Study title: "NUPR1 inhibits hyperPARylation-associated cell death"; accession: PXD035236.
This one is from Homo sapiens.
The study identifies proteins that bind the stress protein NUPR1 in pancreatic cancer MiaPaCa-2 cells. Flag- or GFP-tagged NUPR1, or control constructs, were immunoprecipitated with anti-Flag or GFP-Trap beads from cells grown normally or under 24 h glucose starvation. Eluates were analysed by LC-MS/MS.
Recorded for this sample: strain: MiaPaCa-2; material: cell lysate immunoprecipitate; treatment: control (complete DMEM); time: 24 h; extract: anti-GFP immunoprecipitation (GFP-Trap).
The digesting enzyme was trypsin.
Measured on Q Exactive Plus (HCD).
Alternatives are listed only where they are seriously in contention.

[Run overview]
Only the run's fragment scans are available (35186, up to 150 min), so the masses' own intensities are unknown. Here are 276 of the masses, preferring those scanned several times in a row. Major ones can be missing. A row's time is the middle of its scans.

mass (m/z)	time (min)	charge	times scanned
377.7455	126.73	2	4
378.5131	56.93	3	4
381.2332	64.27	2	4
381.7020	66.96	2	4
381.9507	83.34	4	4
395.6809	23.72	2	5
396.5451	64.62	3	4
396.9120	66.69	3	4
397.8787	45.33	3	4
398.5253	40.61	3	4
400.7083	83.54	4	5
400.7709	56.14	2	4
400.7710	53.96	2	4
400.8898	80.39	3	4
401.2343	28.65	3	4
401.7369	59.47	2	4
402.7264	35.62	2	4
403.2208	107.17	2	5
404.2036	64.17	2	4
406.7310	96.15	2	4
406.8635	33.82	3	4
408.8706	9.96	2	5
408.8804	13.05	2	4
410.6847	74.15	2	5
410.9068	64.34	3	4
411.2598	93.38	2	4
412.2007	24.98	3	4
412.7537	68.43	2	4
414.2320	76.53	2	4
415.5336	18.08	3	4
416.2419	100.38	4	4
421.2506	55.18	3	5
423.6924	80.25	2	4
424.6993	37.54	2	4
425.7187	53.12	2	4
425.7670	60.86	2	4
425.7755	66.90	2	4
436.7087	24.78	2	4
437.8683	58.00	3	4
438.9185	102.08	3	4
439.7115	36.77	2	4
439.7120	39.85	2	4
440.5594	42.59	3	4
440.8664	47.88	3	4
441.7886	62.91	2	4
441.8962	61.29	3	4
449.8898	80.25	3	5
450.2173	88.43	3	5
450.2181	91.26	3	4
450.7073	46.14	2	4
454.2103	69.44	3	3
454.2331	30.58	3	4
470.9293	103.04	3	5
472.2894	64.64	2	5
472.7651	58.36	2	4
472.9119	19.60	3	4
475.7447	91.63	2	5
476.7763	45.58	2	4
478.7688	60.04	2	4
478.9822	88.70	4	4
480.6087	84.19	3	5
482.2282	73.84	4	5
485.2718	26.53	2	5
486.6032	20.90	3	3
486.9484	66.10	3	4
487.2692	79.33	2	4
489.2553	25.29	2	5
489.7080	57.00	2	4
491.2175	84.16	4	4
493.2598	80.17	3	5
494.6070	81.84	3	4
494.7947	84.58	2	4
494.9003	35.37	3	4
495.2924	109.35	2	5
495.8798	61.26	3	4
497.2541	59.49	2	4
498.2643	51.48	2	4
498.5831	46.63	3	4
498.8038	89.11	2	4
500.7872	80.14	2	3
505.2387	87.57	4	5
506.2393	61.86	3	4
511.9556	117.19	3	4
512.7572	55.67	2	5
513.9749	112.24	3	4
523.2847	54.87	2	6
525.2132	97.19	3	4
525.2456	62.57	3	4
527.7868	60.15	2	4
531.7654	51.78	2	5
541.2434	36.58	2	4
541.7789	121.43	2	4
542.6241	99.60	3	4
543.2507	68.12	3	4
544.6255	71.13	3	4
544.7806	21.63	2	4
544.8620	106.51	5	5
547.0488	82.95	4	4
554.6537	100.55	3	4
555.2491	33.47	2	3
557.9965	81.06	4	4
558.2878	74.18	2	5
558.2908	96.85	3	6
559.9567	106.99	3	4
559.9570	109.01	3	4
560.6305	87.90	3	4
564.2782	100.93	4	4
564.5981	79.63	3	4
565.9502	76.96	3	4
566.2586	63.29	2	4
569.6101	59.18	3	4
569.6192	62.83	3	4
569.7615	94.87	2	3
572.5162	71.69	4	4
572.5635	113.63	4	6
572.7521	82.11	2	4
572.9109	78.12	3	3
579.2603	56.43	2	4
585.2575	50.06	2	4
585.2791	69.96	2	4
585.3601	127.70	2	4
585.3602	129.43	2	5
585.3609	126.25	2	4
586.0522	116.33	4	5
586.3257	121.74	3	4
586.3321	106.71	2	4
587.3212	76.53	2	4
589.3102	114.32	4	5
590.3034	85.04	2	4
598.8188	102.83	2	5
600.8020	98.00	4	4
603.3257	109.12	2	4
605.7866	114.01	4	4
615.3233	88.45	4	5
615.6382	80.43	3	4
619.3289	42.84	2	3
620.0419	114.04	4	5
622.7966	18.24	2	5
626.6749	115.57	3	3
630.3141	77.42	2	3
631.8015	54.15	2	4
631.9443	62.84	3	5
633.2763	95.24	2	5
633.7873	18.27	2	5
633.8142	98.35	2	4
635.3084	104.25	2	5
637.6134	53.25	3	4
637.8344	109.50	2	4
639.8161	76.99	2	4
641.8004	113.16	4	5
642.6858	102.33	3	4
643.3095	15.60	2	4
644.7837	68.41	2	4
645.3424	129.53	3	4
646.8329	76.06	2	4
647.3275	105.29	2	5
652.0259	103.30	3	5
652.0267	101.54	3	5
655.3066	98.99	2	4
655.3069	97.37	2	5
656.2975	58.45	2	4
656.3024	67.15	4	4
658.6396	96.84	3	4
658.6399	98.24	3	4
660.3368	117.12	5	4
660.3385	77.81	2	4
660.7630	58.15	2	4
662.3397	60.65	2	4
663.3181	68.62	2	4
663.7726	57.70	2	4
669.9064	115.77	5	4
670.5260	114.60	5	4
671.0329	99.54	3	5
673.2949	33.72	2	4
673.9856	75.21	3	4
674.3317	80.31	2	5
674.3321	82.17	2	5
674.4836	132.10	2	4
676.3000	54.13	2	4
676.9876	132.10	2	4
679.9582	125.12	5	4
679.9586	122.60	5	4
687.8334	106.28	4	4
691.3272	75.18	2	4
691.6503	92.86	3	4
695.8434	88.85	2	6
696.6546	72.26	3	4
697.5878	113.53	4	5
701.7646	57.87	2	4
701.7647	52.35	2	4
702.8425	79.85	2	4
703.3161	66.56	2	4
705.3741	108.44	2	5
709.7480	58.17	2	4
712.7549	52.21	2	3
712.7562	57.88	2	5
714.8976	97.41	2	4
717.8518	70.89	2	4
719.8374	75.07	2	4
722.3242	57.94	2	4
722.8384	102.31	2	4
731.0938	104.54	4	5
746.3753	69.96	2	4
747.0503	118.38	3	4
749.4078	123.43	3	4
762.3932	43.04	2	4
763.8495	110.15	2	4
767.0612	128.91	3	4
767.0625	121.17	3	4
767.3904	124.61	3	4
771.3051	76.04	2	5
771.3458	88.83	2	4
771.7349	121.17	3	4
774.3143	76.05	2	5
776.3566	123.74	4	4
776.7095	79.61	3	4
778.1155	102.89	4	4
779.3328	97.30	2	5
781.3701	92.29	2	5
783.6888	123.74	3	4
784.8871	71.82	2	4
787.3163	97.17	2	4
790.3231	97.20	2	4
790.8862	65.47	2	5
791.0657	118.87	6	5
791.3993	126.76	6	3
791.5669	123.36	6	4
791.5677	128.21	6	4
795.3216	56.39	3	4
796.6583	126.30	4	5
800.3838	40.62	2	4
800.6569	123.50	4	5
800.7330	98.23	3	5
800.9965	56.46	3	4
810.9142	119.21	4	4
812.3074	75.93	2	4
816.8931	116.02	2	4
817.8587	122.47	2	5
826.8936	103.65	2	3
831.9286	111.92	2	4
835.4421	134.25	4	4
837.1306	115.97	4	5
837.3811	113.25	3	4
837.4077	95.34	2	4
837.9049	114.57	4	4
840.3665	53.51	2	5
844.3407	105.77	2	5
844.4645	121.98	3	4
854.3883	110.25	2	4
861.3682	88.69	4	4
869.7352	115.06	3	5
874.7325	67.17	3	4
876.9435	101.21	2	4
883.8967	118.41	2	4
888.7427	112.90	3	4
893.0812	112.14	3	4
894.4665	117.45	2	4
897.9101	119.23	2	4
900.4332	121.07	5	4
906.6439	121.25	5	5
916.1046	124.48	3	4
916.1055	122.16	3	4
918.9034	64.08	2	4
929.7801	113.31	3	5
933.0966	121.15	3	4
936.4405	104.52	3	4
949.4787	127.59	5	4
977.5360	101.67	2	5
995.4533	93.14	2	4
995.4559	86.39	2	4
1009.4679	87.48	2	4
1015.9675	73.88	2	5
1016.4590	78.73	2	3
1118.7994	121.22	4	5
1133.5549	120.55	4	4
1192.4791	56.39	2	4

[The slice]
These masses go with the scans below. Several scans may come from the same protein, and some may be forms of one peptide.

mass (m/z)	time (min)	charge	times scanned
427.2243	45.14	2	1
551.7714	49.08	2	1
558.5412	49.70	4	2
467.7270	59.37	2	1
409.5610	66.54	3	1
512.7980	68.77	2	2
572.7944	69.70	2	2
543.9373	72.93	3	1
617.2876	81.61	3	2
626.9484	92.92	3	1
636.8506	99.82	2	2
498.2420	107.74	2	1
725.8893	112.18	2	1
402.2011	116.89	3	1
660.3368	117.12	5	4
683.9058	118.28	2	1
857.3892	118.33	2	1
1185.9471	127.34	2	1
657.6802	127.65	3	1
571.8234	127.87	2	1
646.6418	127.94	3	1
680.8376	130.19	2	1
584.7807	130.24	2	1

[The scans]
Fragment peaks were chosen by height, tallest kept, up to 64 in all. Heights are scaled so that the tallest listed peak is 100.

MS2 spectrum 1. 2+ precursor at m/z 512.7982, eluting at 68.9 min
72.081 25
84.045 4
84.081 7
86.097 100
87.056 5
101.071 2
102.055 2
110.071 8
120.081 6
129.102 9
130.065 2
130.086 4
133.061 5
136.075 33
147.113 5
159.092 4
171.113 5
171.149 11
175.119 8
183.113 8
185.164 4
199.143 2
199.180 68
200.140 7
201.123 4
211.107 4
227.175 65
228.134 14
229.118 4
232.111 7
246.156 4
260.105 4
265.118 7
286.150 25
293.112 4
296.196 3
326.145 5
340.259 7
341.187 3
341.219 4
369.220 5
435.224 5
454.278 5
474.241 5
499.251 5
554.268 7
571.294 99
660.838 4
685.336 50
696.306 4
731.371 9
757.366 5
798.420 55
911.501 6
Annotated peaks: 175.119 y1, 474.241 y4, 571.294 y5, 286.150 y5++, 685.336 y6, 798.420 y7, 911.501 y8, 227.175 b2, 340.259 b3, 554.268 y5-NH3, 199.180 a2, 200.140 LN-CO internal, 228.134 LN internal, 341.219 LLN internal, 84.045 Q-NH3 immonium, 86.097 L/I immonium, 87.056 N immonium, 101.071 Q immonium
Top hit: LLLNPGNQR
Confidence: 99%
Source protein: Tyrosine-protein kinase Yes (YES1, P07947)

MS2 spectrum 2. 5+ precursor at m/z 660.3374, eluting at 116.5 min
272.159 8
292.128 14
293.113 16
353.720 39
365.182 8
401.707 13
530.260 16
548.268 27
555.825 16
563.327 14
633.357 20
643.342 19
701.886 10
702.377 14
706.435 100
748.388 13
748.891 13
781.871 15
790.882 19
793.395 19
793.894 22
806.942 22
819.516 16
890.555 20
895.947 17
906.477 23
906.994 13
Annotated peaks: -
Top hit: no confident match

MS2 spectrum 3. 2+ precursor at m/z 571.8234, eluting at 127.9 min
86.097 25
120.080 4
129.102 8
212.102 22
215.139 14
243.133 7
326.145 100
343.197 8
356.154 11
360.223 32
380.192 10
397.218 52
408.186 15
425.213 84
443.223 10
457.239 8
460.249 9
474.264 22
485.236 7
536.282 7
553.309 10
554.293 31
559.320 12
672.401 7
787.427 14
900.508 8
Annotated peaks: 460.249 y3, 559.320 y4, 672.401 y5, 787.427 y6, 900.508 y7, 243.133 b2, 443.223 y3-NH3, 215.139 a2, 86.097 L/I immonium
Top hit: EIIDLVLD(cam)R
Confidence: 70%
Other possibilities: anything else (30%)
Source protein: Tubulin alpha-1A chain (TUBA1A, Q71U36) (or a close relative), if the peptide is right

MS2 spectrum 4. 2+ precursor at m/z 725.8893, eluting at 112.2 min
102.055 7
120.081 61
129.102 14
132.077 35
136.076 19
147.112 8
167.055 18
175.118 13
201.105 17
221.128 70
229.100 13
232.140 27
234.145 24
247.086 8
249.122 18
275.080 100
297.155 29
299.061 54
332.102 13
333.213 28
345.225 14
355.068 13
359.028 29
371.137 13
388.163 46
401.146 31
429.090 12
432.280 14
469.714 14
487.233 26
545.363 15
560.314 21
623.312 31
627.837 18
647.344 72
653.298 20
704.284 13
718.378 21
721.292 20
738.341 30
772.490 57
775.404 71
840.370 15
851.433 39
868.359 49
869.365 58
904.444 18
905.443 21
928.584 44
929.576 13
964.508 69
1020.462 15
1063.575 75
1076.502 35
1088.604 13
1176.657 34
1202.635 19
Annotated peaks: 147.112 y1, 234.145 y2, 333.213 y3, 432.280 y4, 545.363 y5, 772.490 y8, 928.584 y10, 1088.604 y11, 249.122 b2, 129.102 y1-H2O, 221.128 a2, 332.102 NC(cam)G internal, 120.081 F immonium
Top hit: TFNC(cam)GVGAVLVVSK
Confidence: 99%
Source protein: Trifunctional purine biosynthetic protein adenosine-3 (GART, P22102)
Likely interfering peptide: YDHGTFFPMGDEGASSQIGR [z=3] - 175.118 y1, 232.140 y2, 345.225 y3, 560.314 y5, 647.344 y6, 718.378 y7, 721.292 b6, 775.404 y8, 868.359 b7, 904.444 y9

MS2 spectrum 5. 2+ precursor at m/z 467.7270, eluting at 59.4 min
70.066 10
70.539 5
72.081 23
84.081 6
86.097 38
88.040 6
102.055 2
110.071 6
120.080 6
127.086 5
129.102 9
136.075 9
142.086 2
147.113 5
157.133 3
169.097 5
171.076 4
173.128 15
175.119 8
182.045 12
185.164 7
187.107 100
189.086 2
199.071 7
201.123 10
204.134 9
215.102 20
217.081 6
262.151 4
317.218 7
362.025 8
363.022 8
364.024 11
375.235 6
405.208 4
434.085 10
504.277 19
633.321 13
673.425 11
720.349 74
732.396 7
Annotated peaks: 175.119 y1, 262.151 y2, 375.235 y3, 504.277 y4, 633.321 y5, 720.349 y6, 215.102 b2, 88.040 a1, 187.107 a2, 173.128 LS-CO internal, 189.086 SE-CO internal, 199.071 SE-H2O internal, 201.123 LS internal, 217.081 SE internal, 72.081 V immonium, 86.097 L/I immonium, 102.055 E immonium
Top hit: DVSEELSR
Confidence: 99%
Source protein: Alpha-taxilin (TXLNA, P40222)

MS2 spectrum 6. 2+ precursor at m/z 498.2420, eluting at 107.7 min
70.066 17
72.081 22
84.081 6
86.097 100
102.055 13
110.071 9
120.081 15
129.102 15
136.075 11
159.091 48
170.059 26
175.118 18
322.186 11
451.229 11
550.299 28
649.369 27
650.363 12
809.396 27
Annotated peaks: 175.118 y1, 451.229 y3, 550.299 y4, 649.369 y5, 809.396 y6, 72.081 V immonium, 102.055 E immonium, 120.081 F immonium, 159.091 W immonium
Top hit: WC(cam)VVFER
Confidence: 99%
Source protein: CWF19-like protein 1 (CWF19L1, Q69YN2)

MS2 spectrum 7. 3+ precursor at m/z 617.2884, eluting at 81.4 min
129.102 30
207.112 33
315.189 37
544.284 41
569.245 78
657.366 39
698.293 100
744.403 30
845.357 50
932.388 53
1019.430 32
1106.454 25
Annotated peaks: 744.403 y7, 845.357 b9, 932.388 b10, 1019.430 b11, 1106.454 b12, 129.102 y1-H2O
Top hit: APSDTTNGTSSSKGTSHSK
Confidence: 60%
Other possibilities: anything else (40%)
Source protein: MAP/microtubule affinity-regulating kinase 4 (MARK4, Q96L34), if the peptide is right

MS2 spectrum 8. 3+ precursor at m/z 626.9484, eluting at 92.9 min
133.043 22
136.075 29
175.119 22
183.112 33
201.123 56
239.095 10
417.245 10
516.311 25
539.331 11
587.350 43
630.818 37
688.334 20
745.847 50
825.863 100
Annotated peaks: 175.119 y1, 417.245 y3, 516.311 y4, 587.350 y5, 630.818 y10++, 688.334 y11++, 745.847 y12++, 825.863 y13++, 201.123 a2, 133.043 C(cam) immonium
Top hit: EVC(cam)DDERDC(cam)IAVLER
Confidence: 99%
Source protein: Serine/threonine-protein phosphatase 4 regulatory subunit 1 (PPP4R1, Q8TF05)

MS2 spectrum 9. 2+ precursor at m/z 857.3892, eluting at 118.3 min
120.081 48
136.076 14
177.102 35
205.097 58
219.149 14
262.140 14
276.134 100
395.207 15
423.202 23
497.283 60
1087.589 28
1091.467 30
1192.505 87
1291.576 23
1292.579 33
Annotated peaks: 262.140 y2, 1091.467 y9, 1192.505 y10, 1291.576 y11, 205.097 b2, 276.134 b3, 423.202 b4, 177.102 a2, 395.207 a4, 120.081 F immonium, 1292.579 y11 isotope
Top hit: GFAFVTFDDHDTVDK
Confidence: 90%
Source protein: Heterogeneous nuclear ribonucleoprotein A3 (HNRNPA3, P51991)

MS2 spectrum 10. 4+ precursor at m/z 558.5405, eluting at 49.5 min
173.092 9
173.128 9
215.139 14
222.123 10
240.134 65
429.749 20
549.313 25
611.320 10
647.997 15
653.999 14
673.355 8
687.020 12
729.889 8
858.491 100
Annotated peaks: 858.491 y7, 429.749 y7++, 215.139 b2
Top hit: TIQQC(cam)C(cam)ENILLNAAWLKR
Confidence: 60%
Other possibilities: anything else (40%)
Source protein: Puromycin-sensitive aminopeptidase (NPEPPS, P55786), if the peptide is right

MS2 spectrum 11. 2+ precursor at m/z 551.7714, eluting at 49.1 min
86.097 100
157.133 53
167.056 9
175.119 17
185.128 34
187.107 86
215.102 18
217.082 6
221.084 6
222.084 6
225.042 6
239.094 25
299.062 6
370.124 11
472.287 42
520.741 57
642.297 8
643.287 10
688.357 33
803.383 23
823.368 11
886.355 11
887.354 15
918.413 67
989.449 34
Annotated peaks: 175.119 y1, 472.287 y4, 688.357 y6, 803.383 y7, 918.413 y8, 989.449 y9, 185.128 b2, 157.133 a2, 217.082 SE internal, 86.097 L/I immonium
Top hit: LADDSEPTVR
Confidence: 99%
Source protein: Serine/threonine-protein phosphatase 4 regulatory subunit 1 (PPP4R1, Q8TF05)

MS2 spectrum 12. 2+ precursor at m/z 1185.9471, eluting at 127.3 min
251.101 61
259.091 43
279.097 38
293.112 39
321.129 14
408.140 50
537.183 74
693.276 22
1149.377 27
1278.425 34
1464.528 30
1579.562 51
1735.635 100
Annotated peaks: 1149.377 y10, 1278.425 y11, 1464.528 y13, 1579.562 y14, 1735.635 y16, 279.097 b2, 408.140 b3, 537.183 b4, 693.276 b6, 293.112 y2-H2O, 251.101 a2, 259.091 EE internal
Top hit: DYEEVGVDSVEGEGEEEGEEY plus a sodium ion in place of a proton (+21.982 Da), site not determined
Confidence: 40%
Other possibilities: anything else (60%)
Source protein: Tubulin alpha-1A chain (TUBA1A, Q71U36) (or a close relative), if the peptide is right

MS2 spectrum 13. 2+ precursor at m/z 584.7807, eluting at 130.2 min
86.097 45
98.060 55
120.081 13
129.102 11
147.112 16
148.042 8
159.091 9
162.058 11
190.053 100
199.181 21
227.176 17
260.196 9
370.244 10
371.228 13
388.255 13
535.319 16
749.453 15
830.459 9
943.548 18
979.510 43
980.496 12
Annotated peaks: 147.112 y1, 260.196 y2, 388.255 y3, 535.319 y4, 749.453 y6, 979.510 y8, 190.053 b1, 129.102 y1-H2O, 370.244 y3-H2O, 371.228 y3-NH3, 162.058 a1, 86.097 L/I immonium, 120.081 F immonium
Top hit: (ac)-M(ox)DDTLFQLK
Confidence: 99%
Source protein: Charged multivesicular body protein 1a (CHMP1A, Q9HD42)

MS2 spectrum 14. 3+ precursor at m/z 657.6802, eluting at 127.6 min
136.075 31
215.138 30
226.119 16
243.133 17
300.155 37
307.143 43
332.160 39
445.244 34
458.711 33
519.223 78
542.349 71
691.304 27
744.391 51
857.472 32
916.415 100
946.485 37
Annotated peaks: 307.143 y2, 519.223 y4, 691.304 y6, 916.415 y8, 458.711 y8++, 243.133 b2, 300.155 b3, 744.391 b7, 857.472 b8, 215.138 a2, 226.119 PQ internal, 332.160 PAY internal, 445.244 IPAY internal, 136.075 Y immonium
Top hit: LEGIPAYIVVPQTAPDC(cam)K
Confidence: 90%
Source protein: Serine racemase (SRR, Q9GZT4)

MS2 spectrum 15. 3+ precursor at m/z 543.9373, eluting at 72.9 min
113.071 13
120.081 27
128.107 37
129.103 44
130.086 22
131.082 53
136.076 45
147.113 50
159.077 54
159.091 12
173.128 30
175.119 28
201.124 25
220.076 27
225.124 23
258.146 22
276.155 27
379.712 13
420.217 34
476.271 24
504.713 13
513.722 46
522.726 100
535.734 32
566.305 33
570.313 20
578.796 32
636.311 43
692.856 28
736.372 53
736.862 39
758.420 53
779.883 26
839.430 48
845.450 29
Annotated peaks: 147.113 y1, 276.155 y2, 476.271 y4, 578.796 y10++, 636.311 y11++, 692.856 y12++, 736.372 y13++, 779.883 y14++, 159.077 b2, 129.103 y1-H2O, 130.086 y1-NH3, 258.146 y2-H2O, 131.082 a2
Top hit: ASSLDAHEETISIEK
Confidence: 99%
Source protein: Serine/threonine-protein phosphatase 4 regulatory subunit 1 (PPP4R1, Q8TF05)

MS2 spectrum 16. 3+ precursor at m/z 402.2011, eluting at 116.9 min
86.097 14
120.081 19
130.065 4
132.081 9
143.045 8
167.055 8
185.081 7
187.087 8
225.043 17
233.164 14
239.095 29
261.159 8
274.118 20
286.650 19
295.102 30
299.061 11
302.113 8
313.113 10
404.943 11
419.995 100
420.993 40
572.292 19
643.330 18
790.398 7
Annotated peaks: 572.292 y4, 286.650 y4++, 643.330 y5, 790.398 y6, 302.113 b2, 274.118 a2, 86.097 L/I immonium, 120.081 F immonium
Top hit: DWLFAPHYR
Confidence: 99%
Source protein: 26S proteasome non-ATPase regulatory subunit 6 (PSMD6, Q15008)

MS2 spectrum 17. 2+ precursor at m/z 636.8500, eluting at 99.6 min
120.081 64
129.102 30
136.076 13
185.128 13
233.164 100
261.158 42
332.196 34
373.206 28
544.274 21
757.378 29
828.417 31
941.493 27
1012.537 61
Annotated peaks: 373.206 y3, 544.274 y5, 757.378 y7, 828.417 y8, 941.493 y9, 1012.537 y10, 261.158 b2, 332.196 b3, 129.102 y1-H2O, 233.164 a2, 185.128 IA internal, 120.081 F immonium
Top hit: FIALANVGNPEK
Confidence: 99%
Source protein: CWF19-like protein 1 (CWF19L1, Q69YN2)

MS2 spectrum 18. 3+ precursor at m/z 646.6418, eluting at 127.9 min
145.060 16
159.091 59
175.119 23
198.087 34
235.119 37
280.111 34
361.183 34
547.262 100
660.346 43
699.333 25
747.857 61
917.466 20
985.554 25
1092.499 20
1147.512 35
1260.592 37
Annotated peaks: 175.119 y1, 361.183 y3, 547.262 y4, 660.346 y5, 917.466 y7, 1147.512 y9, 1260.592 y10, 699.333 y11++, 747.857 y12++, 145.060 b2, 1092.499 b11, 198.087 b3-H2O, 235.119 PH internal, 159.091 W immonium
Top hit: GSAIDPHLDDAWLWGER
Confidence: 99%
Source protein: Alpha-ketoglutarate-dependent dioxygenase alkB homolog 4 (ALKBH4, Q9NXW9)

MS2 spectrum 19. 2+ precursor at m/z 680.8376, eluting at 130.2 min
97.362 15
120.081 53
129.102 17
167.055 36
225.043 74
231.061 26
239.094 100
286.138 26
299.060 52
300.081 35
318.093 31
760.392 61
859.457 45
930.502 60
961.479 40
Annotated peaks: 760.392 y6, 859.457 y7, 930.502 y8, 231.061 b2, 318.093 b3, 129.102 y1-H2O, 300.081 b3-H2O
Top hit: DDSLAVWNALEK
Confidence: 90%
Source protein: Arachidonate 12-lipoxygenase, 12R-type (ALOX12B, O75342)

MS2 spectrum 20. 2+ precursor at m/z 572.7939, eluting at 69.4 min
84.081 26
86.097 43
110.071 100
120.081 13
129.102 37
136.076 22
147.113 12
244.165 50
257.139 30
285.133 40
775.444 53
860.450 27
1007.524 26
Annotated peaks: 147.113 y1, 244.165 y2, 860.450 y7, 1007.524 y8, 285.133 b2, 129.102 y1-H2O, 257.139 a2, 84.081 K-NH3 immonium, 86.097 L/I immonium, 110.071 H immonium, 120.081 F immonium
Top hit: HFLIEC(cam)TPK
Confidence: 99%
Source protein: Tensin-3 (TNS3, Q68CZ2)

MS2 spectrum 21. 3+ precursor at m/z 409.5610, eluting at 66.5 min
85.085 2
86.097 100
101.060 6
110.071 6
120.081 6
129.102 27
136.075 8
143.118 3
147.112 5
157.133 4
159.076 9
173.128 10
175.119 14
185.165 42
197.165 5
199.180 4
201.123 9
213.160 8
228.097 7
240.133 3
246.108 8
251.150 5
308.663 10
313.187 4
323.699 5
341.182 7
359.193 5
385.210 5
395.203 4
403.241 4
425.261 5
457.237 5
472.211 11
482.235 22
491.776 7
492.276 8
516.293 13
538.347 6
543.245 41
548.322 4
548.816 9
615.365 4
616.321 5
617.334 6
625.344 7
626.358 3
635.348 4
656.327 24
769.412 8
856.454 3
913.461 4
Annotated peaks: 175.119 y1, 472.211 y3, 543.245 y4, 656.327 y5, 769.412 y6, 385.210 y6++, 856.454 y7, 913.461 y8, 457.237 y8++, 213.160 b2, 228.097 y3-NH3++, 185.165 a2, 159.076 TG internal, 173.128 VT-CO internal, 201.123 VT internal, 246.108 TGS internal, 359.193 TGSL internal, 86.097 L/I immonium, 110.071 H immonium
Top hit: LVTGSLIAC(cam)HR
Confidence: 99%
Source protein: Ubiquitin carboxyl-terminal hydrolase 24 (USP24, Q9UPU5)

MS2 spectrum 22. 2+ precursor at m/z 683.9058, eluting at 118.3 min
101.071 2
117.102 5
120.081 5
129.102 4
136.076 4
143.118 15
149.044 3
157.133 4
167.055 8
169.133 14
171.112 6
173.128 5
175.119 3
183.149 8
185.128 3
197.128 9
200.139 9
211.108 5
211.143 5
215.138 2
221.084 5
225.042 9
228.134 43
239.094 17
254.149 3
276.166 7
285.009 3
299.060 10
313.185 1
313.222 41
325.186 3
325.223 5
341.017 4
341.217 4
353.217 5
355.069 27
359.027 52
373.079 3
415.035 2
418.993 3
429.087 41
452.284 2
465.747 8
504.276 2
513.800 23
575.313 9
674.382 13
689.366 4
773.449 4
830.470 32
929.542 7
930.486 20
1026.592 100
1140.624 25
Annotated peaks: 175.119 y1, 276.166 y2, 504.276 y4, 575.313 y5, 674.382 y6, 773.449 y7, 830.470 y8, 929.542 y9, 1026.592 y10, 513.800 y10++, 171.112 b2, 228.134 b3, 341.217 b4, 143.118 a2, 200.139 a3, 313.222 a4, 169.133 PV-CO internal, 183.149 IP-CO internal, 197.128 PV internal, 211.143 IP internal, 254.149 PVG internal, 325.186 GGIP internal, 353.217 PVGV internal, 452.284 PVGVV internal
Top hit: LGGIPVGVVAVETR
Confidence: 99%
Source protein: Acetyl-CoA carboxylase 1 (ACACA, Q13085)

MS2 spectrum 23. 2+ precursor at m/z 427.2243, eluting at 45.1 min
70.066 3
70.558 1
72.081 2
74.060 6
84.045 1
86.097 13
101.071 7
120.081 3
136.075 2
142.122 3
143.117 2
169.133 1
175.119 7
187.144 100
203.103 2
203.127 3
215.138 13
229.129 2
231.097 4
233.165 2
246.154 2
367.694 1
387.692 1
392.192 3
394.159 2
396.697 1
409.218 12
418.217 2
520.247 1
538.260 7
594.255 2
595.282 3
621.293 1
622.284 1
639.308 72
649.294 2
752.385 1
Annotated peaks: 175.119 y1, 246.154 y2, 409.218 y3, 538.260 y4, 639.308 y5, 752.385 y6, 215.138 b2, 229.129 y2-NH3, 392.192 y3-NH3, 520.247 y4-H2O, 621.293 y5-H2O, 622.284 y5-NH3, 367.694 y6-H2O++, 74.060 a1, 187.144 a2, 418.217 parent-H2O++, 203.103 TE-CO internal, 231.097 TE internal, 394.159 TEY internal, 84.045 E-H2O immonium, 86.097 L/I immonium, 136.075 Y immonium
Top hit: TITEYAR
Confidence: 99%
Source protein: Glycogen phosphorylase, brain form (PYGB, P11216)

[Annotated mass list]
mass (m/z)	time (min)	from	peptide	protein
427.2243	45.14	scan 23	TITEYAR	PYGB
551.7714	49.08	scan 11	LADDSEPTVR	PPP4R1
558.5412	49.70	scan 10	TIQQC(cam)C(cam)ENILLNAAWLKR (uncertain)	NPEPPS, if the peptide is right
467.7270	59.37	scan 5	DVSEELSR	TXLNA
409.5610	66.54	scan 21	LVTGSLIAC(cam)HR	USP24
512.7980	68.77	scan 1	LLLNPGNQR	YES1
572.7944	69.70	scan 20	HFLIEC(cam)TPK	TNS3
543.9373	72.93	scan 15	ASSLDAHEETISIEK	PPP4R1
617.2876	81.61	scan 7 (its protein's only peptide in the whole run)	APSDTTNGTSSSKGTSHSK (uncertain)	MARK4, if the peptide is right (rests on one peptide)
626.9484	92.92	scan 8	EVC(cam)DDERDC(cam)IAVLER	PPP4R1
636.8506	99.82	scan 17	FIALANVGNPEK	CWF19L1
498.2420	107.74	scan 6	WC(cam)VVFER	CWF19L1
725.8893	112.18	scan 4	TFNC(cam)GVGAVLVVSK	GART
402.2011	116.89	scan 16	DWLFAPHYR	PSMD6
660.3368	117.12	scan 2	no label	-
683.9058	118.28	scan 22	LGGIPVGVVAVETR	ACACA
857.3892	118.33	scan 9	GFAFVTFDDHDTVDK	HNRNPA3
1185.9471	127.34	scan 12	DYEEVGVDSVEGEGEEEGEEY + a sodium ion in place of a proton (+21.982 Da) (site open) (only a guess)	TUBA1A (or a close relative), if the peptide is right
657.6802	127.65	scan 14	LEGIPAYIVVPQTAPDC(cam)K	SRR
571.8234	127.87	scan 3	EIIDLVLD(cam)R (uncertain)	TUBA1A (or a close relative), if the peptide is right
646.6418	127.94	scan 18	GSAIDPHLDDAWLWGER	ALKBH4
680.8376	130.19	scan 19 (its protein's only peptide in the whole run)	DDSLAVWNALEK	ALOX12B (rests on one peptide)
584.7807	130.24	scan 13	(ac)-M(ox)DDTLFQLK	CHMP1A

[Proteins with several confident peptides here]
- Scans 6 and 17: 2 peptides of CWF19-like protein 1 (CWF19L1, Q69YN2). These scans cover residues 223-234 and 402-408 of its 538 residues.
- Scans 8, 11 and 15: 3 peptides of Serine/threonine-protein phosphatase 4 regulatory subunit 1 (PPP4R1, Q8TF05). These scans cover residues 76-90, 94-103 and 536-550 of its 950 residues.